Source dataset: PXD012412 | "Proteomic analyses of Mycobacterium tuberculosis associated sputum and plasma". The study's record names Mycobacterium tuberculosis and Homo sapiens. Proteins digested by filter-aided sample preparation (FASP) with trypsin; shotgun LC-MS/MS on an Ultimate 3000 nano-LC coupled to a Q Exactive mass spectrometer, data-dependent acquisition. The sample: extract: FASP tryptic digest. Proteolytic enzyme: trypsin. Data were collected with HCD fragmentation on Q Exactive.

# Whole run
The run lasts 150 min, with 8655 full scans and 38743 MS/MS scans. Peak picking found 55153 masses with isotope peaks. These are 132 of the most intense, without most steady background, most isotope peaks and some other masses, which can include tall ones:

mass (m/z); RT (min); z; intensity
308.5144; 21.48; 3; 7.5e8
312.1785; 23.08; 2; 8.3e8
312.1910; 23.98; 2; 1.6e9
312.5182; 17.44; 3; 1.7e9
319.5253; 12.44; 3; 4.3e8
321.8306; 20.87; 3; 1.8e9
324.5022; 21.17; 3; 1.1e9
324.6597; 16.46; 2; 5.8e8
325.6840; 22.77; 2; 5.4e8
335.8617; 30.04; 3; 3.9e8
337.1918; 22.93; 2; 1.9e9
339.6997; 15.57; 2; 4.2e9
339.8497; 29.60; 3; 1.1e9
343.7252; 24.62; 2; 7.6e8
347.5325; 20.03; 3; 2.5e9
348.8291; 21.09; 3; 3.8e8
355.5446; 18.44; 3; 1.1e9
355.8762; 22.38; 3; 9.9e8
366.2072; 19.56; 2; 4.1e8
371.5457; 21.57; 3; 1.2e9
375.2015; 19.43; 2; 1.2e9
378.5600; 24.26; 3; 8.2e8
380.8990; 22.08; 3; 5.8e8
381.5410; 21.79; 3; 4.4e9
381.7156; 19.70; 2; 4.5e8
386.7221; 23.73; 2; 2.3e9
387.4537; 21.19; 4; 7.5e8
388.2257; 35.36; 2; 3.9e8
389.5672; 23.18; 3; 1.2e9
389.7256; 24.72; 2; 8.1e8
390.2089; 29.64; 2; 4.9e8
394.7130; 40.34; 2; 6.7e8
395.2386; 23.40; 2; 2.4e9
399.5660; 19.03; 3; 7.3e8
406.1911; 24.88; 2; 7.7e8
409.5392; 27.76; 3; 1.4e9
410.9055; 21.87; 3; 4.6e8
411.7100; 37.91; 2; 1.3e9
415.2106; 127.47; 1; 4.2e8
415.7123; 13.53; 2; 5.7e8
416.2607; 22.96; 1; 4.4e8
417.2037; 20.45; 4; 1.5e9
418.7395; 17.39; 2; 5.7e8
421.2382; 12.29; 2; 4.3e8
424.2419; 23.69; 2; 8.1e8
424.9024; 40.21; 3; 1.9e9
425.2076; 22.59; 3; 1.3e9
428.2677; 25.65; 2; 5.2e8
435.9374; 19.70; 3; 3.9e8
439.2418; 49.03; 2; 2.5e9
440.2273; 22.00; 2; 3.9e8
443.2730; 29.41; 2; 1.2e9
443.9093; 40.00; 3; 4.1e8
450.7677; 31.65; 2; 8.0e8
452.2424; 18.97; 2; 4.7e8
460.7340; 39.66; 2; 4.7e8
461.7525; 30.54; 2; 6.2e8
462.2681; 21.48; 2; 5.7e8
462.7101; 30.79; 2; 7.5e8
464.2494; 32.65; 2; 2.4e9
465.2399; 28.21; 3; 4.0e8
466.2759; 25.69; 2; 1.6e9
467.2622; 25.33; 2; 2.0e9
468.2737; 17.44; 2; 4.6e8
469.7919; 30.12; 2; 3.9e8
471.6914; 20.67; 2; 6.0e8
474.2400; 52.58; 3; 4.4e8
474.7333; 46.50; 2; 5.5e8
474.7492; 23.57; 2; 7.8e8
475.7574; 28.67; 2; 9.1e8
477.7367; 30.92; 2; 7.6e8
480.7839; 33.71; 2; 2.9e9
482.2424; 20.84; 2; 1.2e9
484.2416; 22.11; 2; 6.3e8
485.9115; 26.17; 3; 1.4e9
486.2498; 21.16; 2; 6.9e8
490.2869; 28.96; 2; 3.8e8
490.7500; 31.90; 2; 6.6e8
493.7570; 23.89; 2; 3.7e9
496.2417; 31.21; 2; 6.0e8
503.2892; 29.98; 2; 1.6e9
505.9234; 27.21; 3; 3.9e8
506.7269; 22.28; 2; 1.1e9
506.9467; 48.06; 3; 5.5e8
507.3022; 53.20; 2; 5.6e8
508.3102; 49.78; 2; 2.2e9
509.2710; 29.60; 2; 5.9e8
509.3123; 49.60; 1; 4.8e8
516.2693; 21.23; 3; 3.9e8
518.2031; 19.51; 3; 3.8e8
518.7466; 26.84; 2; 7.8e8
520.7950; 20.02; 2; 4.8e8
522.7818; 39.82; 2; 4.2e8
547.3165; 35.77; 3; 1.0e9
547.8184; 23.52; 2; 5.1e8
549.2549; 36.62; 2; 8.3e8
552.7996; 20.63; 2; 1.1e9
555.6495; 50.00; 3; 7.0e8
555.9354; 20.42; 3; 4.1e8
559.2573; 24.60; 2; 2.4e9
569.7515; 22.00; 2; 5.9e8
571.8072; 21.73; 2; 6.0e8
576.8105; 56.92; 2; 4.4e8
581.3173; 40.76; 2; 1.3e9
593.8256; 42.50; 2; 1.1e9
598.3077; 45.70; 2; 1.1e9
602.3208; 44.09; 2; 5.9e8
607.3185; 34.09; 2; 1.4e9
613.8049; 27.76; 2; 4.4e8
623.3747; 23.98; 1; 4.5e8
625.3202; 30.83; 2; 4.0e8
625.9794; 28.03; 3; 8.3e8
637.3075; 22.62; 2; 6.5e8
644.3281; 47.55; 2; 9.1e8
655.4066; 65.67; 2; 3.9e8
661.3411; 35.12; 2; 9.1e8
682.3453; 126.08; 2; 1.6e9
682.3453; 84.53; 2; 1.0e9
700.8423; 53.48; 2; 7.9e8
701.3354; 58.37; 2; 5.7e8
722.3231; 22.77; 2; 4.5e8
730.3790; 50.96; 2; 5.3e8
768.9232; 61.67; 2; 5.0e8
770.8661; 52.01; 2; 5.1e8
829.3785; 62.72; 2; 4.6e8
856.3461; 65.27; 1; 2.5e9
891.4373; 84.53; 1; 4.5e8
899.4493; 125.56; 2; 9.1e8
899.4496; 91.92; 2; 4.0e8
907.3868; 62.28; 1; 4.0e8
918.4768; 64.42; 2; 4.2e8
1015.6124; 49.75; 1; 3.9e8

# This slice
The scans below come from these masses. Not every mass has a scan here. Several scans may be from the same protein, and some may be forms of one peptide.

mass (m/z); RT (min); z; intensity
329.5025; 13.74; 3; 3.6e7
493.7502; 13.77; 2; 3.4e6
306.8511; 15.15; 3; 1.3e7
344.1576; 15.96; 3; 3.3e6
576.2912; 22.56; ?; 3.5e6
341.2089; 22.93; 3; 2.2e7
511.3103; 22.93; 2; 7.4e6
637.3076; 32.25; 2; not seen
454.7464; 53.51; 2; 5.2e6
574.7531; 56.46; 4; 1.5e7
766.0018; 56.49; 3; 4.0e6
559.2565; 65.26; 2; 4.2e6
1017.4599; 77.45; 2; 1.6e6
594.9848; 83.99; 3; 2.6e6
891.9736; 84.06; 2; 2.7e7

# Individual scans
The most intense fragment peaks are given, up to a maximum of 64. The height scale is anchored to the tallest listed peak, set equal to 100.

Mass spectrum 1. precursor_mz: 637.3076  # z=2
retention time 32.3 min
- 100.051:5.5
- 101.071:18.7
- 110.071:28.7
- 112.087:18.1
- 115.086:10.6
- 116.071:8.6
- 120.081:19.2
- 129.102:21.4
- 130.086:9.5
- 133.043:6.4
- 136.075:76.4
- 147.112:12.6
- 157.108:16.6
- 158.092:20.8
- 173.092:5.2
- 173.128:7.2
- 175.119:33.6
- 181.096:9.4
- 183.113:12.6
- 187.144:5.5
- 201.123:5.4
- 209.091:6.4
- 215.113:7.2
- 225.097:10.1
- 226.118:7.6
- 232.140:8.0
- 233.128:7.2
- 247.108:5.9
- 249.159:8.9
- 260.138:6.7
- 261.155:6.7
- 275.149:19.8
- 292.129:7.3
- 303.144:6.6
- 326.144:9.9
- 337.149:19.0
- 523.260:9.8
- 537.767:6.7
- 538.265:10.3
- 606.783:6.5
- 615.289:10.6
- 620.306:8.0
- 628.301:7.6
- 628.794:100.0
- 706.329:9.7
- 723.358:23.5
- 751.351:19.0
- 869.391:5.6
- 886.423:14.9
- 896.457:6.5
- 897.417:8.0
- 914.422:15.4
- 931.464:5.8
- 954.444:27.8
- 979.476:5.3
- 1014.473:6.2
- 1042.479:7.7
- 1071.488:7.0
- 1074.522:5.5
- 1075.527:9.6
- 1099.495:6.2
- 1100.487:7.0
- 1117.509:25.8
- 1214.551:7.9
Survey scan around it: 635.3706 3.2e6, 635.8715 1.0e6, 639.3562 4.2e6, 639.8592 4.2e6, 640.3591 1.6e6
Candidate: RYGTC[Carbamidomethyl]IYQGR - firm, 99%
Protein: Neutrophil defensin 1 (DEFA1, P59665) (or a close relative)
Marked peaks:
101.071 → Imm-Q
112.087 → Imm-R-NH3
133.043 → Imm-C(cam)
136.075 → Imm-Y
157.108 → y_1-H2O
158.092 → y_1-NH3
175.119 → y_1
215.113 → y_2-NH3
232.140 → y_2
292.129 → YQ internal
303.144 → b_2-NH3
523.260 → y_4
628.301 → parent-H2O++
628.794 → parent-NH3++
723.358 → a_6
751.351 → b_6
886.423 → a_7
897.417 → y_7
914.422 → b_7
954.444 → y_8
1042.479 → b_8
1099.495 → b_9
1100.487 → y_9-NH3
1117.509 → y_9

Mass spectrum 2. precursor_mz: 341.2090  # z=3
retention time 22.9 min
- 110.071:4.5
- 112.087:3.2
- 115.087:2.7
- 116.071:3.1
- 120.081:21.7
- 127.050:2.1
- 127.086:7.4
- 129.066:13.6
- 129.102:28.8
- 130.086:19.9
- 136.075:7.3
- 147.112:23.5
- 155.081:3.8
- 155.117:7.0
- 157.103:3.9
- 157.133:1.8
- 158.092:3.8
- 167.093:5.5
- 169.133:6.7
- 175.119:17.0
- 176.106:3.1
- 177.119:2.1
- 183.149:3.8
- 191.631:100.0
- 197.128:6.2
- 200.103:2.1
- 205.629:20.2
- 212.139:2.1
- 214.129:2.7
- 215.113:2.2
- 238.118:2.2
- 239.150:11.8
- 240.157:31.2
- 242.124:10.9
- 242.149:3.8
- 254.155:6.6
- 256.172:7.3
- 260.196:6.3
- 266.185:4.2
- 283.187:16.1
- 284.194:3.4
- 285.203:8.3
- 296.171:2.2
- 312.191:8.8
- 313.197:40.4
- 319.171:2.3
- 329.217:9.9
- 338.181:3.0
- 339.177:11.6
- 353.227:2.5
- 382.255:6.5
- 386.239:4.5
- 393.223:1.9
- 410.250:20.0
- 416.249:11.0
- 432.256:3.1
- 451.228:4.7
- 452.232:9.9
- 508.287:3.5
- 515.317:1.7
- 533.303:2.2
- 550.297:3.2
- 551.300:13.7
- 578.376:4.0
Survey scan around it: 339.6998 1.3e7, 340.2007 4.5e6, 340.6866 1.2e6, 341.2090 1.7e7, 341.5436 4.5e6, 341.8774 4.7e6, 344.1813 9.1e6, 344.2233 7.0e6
Candidate: GVRPPAPSLK - good, 95%
Protein: Sortilin-related receptor (SORL1, Q92673)
Marked peaks:
112.087 → Imm-R-NH3
129.102 → a_2
130.086 → y_1-NH3
147.112 → y_1
157.103 → b_3++
205.629 → b_4++
214.129 → y_4-NH3++
254.155 → b_5++
260.196 → y_2
285.203 → a_3
296.171 → b_3-NH3
313.197 → b_3
329.217 → y_3-H2O
353.227 → VRP internal
382.255 → a_4
393.223 → b_4-NH3
410.250 → b_4
515.317 → y_5

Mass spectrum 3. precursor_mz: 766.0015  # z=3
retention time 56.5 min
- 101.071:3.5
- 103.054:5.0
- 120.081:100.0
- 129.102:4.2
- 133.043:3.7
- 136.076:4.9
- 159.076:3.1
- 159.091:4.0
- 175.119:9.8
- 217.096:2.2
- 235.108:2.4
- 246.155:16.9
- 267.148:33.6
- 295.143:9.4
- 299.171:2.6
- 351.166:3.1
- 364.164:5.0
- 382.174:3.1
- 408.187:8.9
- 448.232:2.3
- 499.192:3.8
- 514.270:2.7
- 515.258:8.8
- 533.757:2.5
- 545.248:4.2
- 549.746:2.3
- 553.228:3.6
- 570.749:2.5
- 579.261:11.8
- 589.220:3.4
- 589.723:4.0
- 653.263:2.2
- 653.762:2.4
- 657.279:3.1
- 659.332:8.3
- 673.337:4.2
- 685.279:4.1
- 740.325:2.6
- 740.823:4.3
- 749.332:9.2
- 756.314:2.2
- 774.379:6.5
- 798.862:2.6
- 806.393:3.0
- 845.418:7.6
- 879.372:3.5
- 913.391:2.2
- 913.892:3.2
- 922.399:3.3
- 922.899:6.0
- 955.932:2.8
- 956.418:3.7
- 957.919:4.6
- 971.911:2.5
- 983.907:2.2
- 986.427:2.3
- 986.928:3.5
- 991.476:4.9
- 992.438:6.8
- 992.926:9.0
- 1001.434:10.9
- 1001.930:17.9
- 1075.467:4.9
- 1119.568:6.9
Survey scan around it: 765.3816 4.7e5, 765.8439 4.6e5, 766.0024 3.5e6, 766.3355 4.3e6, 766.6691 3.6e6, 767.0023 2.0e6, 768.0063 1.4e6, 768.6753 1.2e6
Candidate: FFSASC[Carbamidomethyl]VPGADKGQFPNLC[Carbamidomethyl]R plus a calcium ion in place of two protons (+37.947 Da), site not determined - good, 90%
Protein: Lactotransferrin (LTF, P02788)
Marked peaks:
101.071 → Imm-Q
120.081 → Imm-F
133.043 → Imm-C(cam)
159.076 → SA internal
175.119 → y_1
217.096 → FS-H2O internal
235.108 → FS internal
267.148 → a_2
295.143 → b_2
364.164 → b_3-H2O
382.174 → b_3
448.232 → y_3
545.248 → y_4-NH3
653.263 → b_12++
653.762 → b_12++ 13C
659.332 → y_5
740.325 → y_13-H2O++
740.823 → y_13-NH3++
749.332 → y_13++
798.862 → y_14++
806.393 → y_6
913.391 → y_16-H2O++
913.892 → y_16-NH3++
922.399 → y_16++
922.899 → y_16++ 13C
957.919 → y_17++
991.476 → y_8
992.438 → y_18-H2O++
992.926 → y_18-NH3++
1001.434 → y_18++
1001.930 → y_18++ 13C
1119.568 → y_9

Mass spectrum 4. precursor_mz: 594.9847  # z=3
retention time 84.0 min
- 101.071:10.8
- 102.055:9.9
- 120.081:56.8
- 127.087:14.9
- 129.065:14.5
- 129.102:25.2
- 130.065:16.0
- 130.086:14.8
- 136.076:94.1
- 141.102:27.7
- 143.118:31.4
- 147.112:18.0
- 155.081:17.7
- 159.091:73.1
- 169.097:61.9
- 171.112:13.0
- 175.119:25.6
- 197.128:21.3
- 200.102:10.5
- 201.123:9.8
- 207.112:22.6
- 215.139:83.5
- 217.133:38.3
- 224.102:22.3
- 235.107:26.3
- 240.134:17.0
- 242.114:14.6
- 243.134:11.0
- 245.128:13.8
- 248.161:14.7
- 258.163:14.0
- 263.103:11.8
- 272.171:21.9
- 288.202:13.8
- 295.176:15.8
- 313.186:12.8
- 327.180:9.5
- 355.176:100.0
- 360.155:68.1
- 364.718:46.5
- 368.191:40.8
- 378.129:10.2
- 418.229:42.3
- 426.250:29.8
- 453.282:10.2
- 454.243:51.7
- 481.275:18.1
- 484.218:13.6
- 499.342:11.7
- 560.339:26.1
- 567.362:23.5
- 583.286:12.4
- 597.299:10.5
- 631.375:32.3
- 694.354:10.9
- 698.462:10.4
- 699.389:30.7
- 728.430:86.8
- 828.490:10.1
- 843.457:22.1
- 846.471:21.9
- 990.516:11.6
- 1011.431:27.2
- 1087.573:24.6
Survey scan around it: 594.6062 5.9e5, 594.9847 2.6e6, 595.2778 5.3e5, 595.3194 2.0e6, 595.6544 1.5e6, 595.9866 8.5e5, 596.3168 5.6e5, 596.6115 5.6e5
Candidate: EIPAWVPFDPAAQITK - firm, 99%
Protein: Zinc-alpha-2-glycoprotein (AZGP1, P25311)
Marked peaks:
101.071 → Imm-Q
102.055 → a_1
120.081 → Imm-F
129.102 → y_1-H2O
130.086 → y_1-NH3
147.112 → y_1
159.091 → Imm-W
215.139 → a_2
240.134 → PAA internal
243.134 → b_2
248.161 → y_2
313.186 → AQI internal
355.176 → PAW internal
360.155 → PFD internal
364.718 → y_7++
368.191 → PAAQ internal
454.243 → PAWV internal
481.275 → PAAQI internal
560.339 → y_5
597.299 → b_5
631.375 → y_6
728.430 → y_7
843.457 → y_8
990.516 → y_9
1087.573 → y_10

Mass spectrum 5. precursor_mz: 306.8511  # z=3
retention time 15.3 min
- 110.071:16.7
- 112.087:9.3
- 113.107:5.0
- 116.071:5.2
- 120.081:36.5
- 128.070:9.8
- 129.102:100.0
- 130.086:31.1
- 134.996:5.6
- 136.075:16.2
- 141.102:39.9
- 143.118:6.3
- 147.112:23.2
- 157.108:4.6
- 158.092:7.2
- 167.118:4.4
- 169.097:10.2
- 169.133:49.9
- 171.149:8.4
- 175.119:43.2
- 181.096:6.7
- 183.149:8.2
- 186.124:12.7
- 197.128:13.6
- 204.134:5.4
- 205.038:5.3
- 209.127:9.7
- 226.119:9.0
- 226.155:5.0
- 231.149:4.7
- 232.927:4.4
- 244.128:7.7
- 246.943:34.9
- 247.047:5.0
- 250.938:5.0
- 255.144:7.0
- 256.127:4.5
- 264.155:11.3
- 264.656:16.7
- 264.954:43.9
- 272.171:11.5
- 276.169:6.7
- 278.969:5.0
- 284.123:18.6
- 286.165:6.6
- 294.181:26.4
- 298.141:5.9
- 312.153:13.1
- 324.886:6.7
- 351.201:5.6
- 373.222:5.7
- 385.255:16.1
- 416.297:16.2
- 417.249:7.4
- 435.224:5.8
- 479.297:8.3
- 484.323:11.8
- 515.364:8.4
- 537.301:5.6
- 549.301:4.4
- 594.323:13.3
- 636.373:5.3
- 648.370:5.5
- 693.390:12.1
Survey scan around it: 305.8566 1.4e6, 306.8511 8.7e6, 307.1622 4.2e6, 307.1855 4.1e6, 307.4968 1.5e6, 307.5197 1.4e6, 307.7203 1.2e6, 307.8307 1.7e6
Candidate: KPVDK[Carbamidomethyl]FK - fair, 70%; none of these - speculative, 30%
Protein: Lactotransferrin (LTF, P02788), if the peptide is right
Marked peaks:
120.081 → Imm-F
129.102 → y_1-H2O
130.086 → y_1-NH3
147.112 → y_1
209.127 → b_2-NH3
226.155 → b_2
264.155 → y_6+++
276.169 → y_2-H2O
294.181 → y_2
479.297 → y_3
594.323 → y_4
693.390 → y_5

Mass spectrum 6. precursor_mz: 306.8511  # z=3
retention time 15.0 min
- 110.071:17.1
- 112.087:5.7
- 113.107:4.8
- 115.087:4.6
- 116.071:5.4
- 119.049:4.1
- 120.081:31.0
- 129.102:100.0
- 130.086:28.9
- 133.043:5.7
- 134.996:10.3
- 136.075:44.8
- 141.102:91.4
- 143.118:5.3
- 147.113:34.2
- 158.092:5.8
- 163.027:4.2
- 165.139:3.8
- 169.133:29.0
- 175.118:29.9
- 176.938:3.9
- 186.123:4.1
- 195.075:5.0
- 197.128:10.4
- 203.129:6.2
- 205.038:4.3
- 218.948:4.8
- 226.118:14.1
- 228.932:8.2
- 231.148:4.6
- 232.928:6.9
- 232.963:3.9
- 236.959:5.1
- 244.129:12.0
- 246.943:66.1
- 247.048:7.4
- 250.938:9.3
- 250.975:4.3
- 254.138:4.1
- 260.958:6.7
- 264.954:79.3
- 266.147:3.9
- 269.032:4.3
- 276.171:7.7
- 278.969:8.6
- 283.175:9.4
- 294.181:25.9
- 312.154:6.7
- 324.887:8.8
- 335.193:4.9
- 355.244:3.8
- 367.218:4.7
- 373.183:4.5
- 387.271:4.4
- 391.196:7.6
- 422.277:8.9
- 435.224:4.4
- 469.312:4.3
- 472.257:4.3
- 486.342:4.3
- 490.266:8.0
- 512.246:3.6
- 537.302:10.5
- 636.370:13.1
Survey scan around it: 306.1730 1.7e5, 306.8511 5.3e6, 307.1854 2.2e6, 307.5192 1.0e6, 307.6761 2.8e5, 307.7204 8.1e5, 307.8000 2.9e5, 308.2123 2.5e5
Candidate: K[Carbamidomethyl]PVDKFK - fair, 70%; [Carbamidomethyl]-KPVDKFK - speculative, 20%
Protein: Lactotransferrin (LTF, P02788)
Marked peaks under the best match:
120.081 → Imm-F
129.102 → y_1-H2O
130.086 → y_1-NH3
147.113 → y_1
203.129 → y_3-NH3++
266.147 → b_2-NH3
276.171 → y_2-H2O
283.175 → b_2
294.181 → y_2
367.218 → y_6++
422.277 → y_3
537.302 → y_4
636.370 → y_5

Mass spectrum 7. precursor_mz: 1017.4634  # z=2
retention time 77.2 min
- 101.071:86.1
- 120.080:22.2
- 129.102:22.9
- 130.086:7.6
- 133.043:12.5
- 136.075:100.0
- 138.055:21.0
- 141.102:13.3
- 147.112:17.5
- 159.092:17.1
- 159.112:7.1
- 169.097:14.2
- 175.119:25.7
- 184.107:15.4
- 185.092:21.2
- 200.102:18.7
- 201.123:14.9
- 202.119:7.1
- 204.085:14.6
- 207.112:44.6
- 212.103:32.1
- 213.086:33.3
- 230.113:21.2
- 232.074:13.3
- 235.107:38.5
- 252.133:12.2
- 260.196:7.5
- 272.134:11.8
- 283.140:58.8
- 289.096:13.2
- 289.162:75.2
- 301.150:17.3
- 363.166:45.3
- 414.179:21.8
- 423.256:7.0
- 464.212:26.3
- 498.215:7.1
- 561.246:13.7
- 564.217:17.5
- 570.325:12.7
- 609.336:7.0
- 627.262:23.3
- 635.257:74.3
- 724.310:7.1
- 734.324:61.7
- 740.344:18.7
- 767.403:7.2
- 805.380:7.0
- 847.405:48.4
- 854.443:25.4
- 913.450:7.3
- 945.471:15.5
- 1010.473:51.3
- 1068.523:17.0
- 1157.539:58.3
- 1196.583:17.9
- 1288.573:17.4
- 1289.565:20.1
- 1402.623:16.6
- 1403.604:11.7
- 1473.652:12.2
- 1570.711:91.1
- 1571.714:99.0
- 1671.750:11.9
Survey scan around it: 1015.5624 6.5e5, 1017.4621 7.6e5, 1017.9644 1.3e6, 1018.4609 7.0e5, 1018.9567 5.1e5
Candidate: YAQTPANMFYIVAC[Carbamidomethyl]DNR - firm, 99%
Protein: Non-secretory ribonuclease (RNASE2, P10153)
Marked peaks:
101.071 → Imm-Q
120.080 → Imm-F
133.043 → Imm-C(cam)
136.075 → Imm-Y
141.102 → PA-CO internal
169.097 → PA internal
175.119 → y_1
200.102 → AQ internal
202.119 → QT-CO internal
207.112 → a_2
212.103 → QT-H2O internal
230.113 → QT internal
232.074 → AC[Carbamidomethyl] internal
235.107 → b_2
272.134 → y_2-NH3
283.140 → PAN internal
289.162 → y_2
301.150 → AQT internal
363.166 → b_3
414.179 → PANM internal
464.212 → b_4
561.246 → PANMF internal
564.217 → y_4
635.257 → y_5
724.310 → PANMFY internal
734.324 → y_6
847.405 → y_7
1010.473 → y_8
1157.539 → y_9
1288.573 → y_10
1289.565 → y_10 13C
1402.623 → y_11
1473.652 → y_12
1570.711 → y_13
1571.714 → y_13 13C
1671.750 → y_14

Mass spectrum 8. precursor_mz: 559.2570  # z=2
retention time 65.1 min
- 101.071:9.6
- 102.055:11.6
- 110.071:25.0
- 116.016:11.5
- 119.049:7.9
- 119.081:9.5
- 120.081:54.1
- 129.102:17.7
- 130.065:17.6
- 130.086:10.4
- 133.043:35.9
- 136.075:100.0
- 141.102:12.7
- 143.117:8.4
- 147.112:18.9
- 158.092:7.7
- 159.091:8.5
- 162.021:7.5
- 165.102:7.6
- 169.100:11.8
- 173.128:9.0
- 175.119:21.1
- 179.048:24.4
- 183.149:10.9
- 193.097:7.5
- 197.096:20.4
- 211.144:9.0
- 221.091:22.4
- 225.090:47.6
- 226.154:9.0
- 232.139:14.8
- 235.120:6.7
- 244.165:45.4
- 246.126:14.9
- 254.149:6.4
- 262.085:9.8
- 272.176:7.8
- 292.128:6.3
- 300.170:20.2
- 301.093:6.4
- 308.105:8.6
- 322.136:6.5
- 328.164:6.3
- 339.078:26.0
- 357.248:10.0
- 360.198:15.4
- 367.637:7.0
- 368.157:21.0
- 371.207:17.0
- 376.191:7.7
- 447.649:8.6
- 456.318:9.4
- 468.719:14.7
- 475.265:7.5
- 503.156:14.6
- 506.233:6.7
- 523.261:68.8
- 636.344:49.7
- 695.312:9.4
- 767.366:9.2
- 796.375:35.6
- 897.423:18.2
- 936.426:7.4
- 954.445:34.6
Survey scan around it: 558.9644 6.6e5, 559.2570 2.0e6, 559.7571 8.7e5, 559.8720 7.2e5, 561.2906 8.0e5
Compared with scan 1, this peptide measures about 156.10 Da lighter. Shared peaks include that scan's y_1, y_2, y_4, y_7 and y_8.
Candidate: YGTC[Carbamidomethyl]IYQGR - firm, 99%
Protein: Neutrophil defensin 1 (DEFA1, P59665) (or a close relative)
Marked peaks:
101.071 → Imm-Q
133.043 → Imm-C(cam)
136.075 → Imm-Y
158.092 → y_1-NH3
175.119 → y_1
193.097 → a_2
221.091 → b_2
232.139 → y_2
322.136 → b_3
360.198 → y_3
468.719 → y_8-H2O++
506.233 → y_4-NH3
523.261 → y_4
636.344 → y_5
796.375 → y_6
897.423 → y_7
936.426 → y_8-H2O
954.445 → y_8

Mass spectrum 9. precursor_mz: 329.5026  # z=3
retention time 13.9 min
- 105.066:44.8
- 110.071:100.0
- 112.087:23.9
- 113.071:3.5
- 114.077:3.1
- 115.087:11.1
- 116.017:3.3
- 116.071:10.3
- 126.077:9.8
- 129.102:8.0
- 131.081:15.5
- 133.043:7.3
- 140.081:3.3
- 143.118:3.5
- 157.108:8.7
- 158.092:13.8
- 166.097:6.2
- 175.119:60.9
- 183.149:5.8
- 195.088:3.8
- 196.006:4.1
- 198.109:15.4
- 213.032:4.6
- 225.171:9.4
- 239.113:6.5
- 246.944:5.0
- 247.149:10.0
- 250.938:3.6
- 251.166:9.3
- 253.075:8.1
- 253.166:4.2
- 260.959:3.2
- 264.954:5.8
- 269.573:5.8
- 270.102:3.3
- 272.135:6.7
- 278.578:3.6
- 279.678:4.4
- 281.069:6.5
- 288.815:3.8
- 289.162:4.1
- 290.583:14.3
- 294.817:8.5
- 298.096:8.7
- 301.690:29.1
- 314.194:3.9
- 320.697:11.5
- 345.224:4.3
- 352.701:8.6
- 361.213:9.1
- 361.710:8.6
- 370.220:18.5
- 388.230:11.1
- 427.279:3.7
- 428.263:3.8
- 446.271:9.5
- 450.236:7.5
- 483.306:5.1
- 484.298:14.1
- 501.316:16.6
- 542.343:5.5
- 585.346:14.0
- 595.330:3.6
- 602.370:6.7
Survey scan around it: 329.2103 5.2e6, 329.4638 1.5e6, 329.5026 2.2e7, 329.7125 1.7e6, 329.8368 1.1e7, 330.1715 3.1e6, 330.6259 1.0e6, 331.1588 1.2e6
Candidate: SC[Carbamidomethyl]HTGLRR - firm, 99%
Protein: Lactotransferrin (LTF, P02788)
Marked peaks:
110.071 → Imm-H
112.087 → Imm-R-NH3
133.043 → Imm-C(cam)
157.108 → y_1-H2O
158.092 → y_1-NH3
175.119 → y_1
239.113 → HT internal
247.149 → y_6+++
251.166 → y_4++
270.102 → C[Carbamidomethyl]H-CO internal
298.096 → C[Carbamidomethyl]H internal
301.690 → y_5++
314.194 → y_2-NH3
361.213 → y_6-H2O++
361.710 → y_6-NH3++
370.220 → y_6++
427.279 → y_3-NH3
428.263 → TGLR internal
450.236 → y_7++
484.298 → y_4-NH3
585.346 → y_5-NH3
602.370 → y_5

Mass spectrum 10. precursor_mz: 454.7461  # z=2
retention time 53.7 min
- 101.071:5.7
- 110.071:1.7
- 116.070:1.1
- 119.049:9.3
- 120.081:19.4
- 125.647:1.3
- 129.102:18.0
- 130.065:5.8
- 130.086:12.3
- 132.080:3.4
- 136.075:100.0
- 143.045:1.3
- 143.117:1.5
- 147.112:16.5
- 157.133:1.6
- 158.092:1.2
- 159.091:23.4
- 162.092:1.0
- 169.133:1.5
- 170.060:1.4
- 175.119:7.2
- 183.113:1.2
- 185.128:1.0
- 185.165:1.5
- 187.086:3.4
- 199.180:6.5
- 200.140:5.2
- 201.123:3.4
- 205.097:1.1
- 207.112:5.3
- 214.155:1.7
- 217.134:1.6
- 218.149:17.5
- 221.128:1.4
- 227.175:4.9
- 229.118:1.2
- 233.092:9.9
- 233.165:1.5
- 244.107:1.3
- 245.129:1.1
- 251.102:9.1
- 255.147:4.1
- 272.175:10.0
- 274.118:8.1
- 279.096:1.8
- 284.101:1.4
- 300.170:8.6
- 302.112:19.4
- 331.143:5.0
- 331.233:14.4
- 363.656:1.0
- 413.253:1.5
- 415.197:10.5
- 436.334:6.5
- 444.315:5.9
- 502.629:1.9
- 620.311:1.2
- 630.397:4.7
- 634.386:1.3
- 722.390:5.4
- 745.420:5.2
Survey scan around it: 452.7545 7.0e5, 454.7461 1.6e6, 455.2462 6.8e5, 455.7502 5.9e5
Candidate: YDWLLAK - firm, 99%
Protein: Polyunsaturated fatty acid 5-lipoxygenase (ALOX5, P09917)
Marked peaks:
129.102 → y_1-H2O
130.086 → y_1-NH3
136.075 → Imm-Y
147.112 → y_1
157.133 → LA-CO internal
159.091 → Imm-W
185.128 → LA internal
199.180 → LL-CO internal
200.140 → y_2-H2O
201.123 → y_2-NH3
218.149 → y_2
227.175 → LL internal
251.102 → a_2
272.175 → WL-CO internal
274.118 → DW-CO internal
279.096 → b_2
300.170 → WL internal
302.112 → DW internal
331.233 → y_3
413.253 → WLL internal
415.197 → DWL internal
444.315 → y_4
630.397 → y_5
745.420 → y_6

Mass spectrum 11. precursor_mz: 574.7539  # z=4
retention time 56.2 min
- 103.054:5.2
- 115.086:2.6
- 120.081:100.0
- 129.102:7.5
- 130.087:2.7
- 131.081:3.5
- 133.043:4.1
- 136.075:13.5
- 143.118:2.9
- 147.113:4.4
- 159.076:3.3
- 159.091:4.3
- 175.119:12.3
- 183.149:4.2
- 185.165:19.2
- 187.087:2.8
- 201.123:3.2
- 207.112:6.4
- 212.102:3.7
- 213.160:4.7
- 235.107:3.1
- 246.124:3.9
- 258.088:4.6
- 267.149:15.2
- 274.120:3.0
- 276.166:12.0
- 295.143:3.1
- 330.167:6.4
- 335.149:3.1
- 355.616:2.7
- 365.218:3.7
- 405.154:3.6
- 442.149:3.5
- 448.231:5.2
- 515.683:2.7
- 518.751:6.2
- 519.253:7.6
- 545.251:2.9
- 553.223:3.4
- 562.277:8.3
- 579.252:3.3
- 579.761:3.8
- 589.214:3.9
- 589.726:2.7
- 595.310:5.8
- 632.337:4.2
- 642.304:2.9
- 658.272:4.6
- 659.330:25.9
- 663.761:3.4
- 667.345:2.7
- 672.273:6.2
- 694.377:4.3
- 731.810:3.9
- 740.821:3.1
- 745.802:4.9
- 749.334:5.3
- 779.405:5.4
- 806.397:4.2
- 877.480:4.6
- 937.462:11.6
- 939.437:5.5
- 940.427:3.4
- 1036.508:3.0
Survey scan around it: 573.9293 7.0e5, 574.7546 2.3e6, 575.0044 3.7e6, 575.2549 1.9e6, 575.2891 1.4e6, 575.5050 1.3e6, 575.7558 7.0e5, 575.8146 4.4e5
Candidate: FFSASC[Carbamidomethyl]VPGADKGQFPNLC[Carbamidomethyl]R with a calcium ion in place of two protons (+37.947 Da) (unlocalised) - tentative, 40%; none of these - tentative, 60%
Protein: Lactotransferrin (LTF, P02788), if the peptide is right
Marked peaks:
120.081 → Imm-F
131.081 → SA-CO internal
133.043 → Imm-C(cam)
159.076 → SA internal
175.119 → y_1
207.112 → FS-CO internal
212.102 → PN internal
235.107 → FS internal
267.149 → a_2
274.120 → LC[Carbamidomethyl] internal
295.143 → b_2
330.167 → y_5++
335.149 → y_2
448.231 → y_3
545.251 → y_4-NH3
562.277 → y_4
642.304 → y_5-NH3
659.330 → y_5
740.821 → y_13-NH3++
745.802 → b_14++
749.334 → y_13++
806.397 → y_6

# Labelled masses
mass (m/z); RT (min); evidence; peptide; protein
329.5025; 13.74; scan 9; SC[Carbamidomethyl]HTGLRR; LTF
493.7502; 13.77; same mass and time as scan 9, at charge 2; SC[Carbamidomethyl]HTGLRR; LTF
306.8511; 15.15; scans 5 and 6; KPVDK[Carbamidomethyl]FK (uncertain); LTF, if the peptide is right
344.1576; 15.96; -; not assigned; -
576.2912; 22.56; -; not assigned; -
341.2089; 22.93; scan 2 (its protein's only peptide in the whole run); GVRPPAPSLK; SORL1 (rests on one peptide)
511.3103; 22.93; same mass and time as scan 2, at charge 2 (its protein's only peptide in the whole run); GVRPPAPSLK; SORL1 (rests on one peptide)
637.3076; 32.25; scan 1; RYGTC[Carbamidomethyl]IYQGR; DEFA1 (or a close relative)
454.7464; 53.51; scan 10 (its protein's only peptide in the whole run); YDWLLAK; ALOX5 (rests on one peptide)
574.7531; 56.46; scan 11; FFSASC[Carbamidomethyl]VPGADKGQFPNLC[Carbamidomethyl]R with a calcium ion in place of two protons (+37.947 Da) (unlocalised) (only a guess); LTF, if the peptide is right
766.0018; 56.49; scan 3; FFSASC[Carbamidomethyl]VPGADKGQFPNLC[Carbamidomethyl]R, carrying a calcium ion in place of two protons (+37.947 Da) at an undetermined site; LTF
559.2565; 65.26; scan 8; YGTC[Carbamidomethyl]IYQGR; DEFA1 (or a close relative)
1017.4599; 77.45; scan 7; YAQTPANMFYIVAC[Carbamidomethyl]DNR; RNASE2
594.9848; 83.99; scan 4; EIPAWVPFDPAAQITK; AZGP1
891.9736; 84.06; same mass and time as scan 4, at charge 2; EIPAWVPFDPAAQITK; AZGP1

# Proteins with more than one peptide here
- Scans 1 and 8: 2 peptides of Neutrophil defensin 1 (DEFA1, P59665). These scans cover residues 79-88 of its 94 residues. Each could also come from a close relative.
- Scans 3, 6 and 9: 3 peptides of Lactotransferrin (LTF, P02788). These scans cover residues 133-140, 171-190 and 256-262 of its 710 residues. Scans 5 and 11 may belong here too.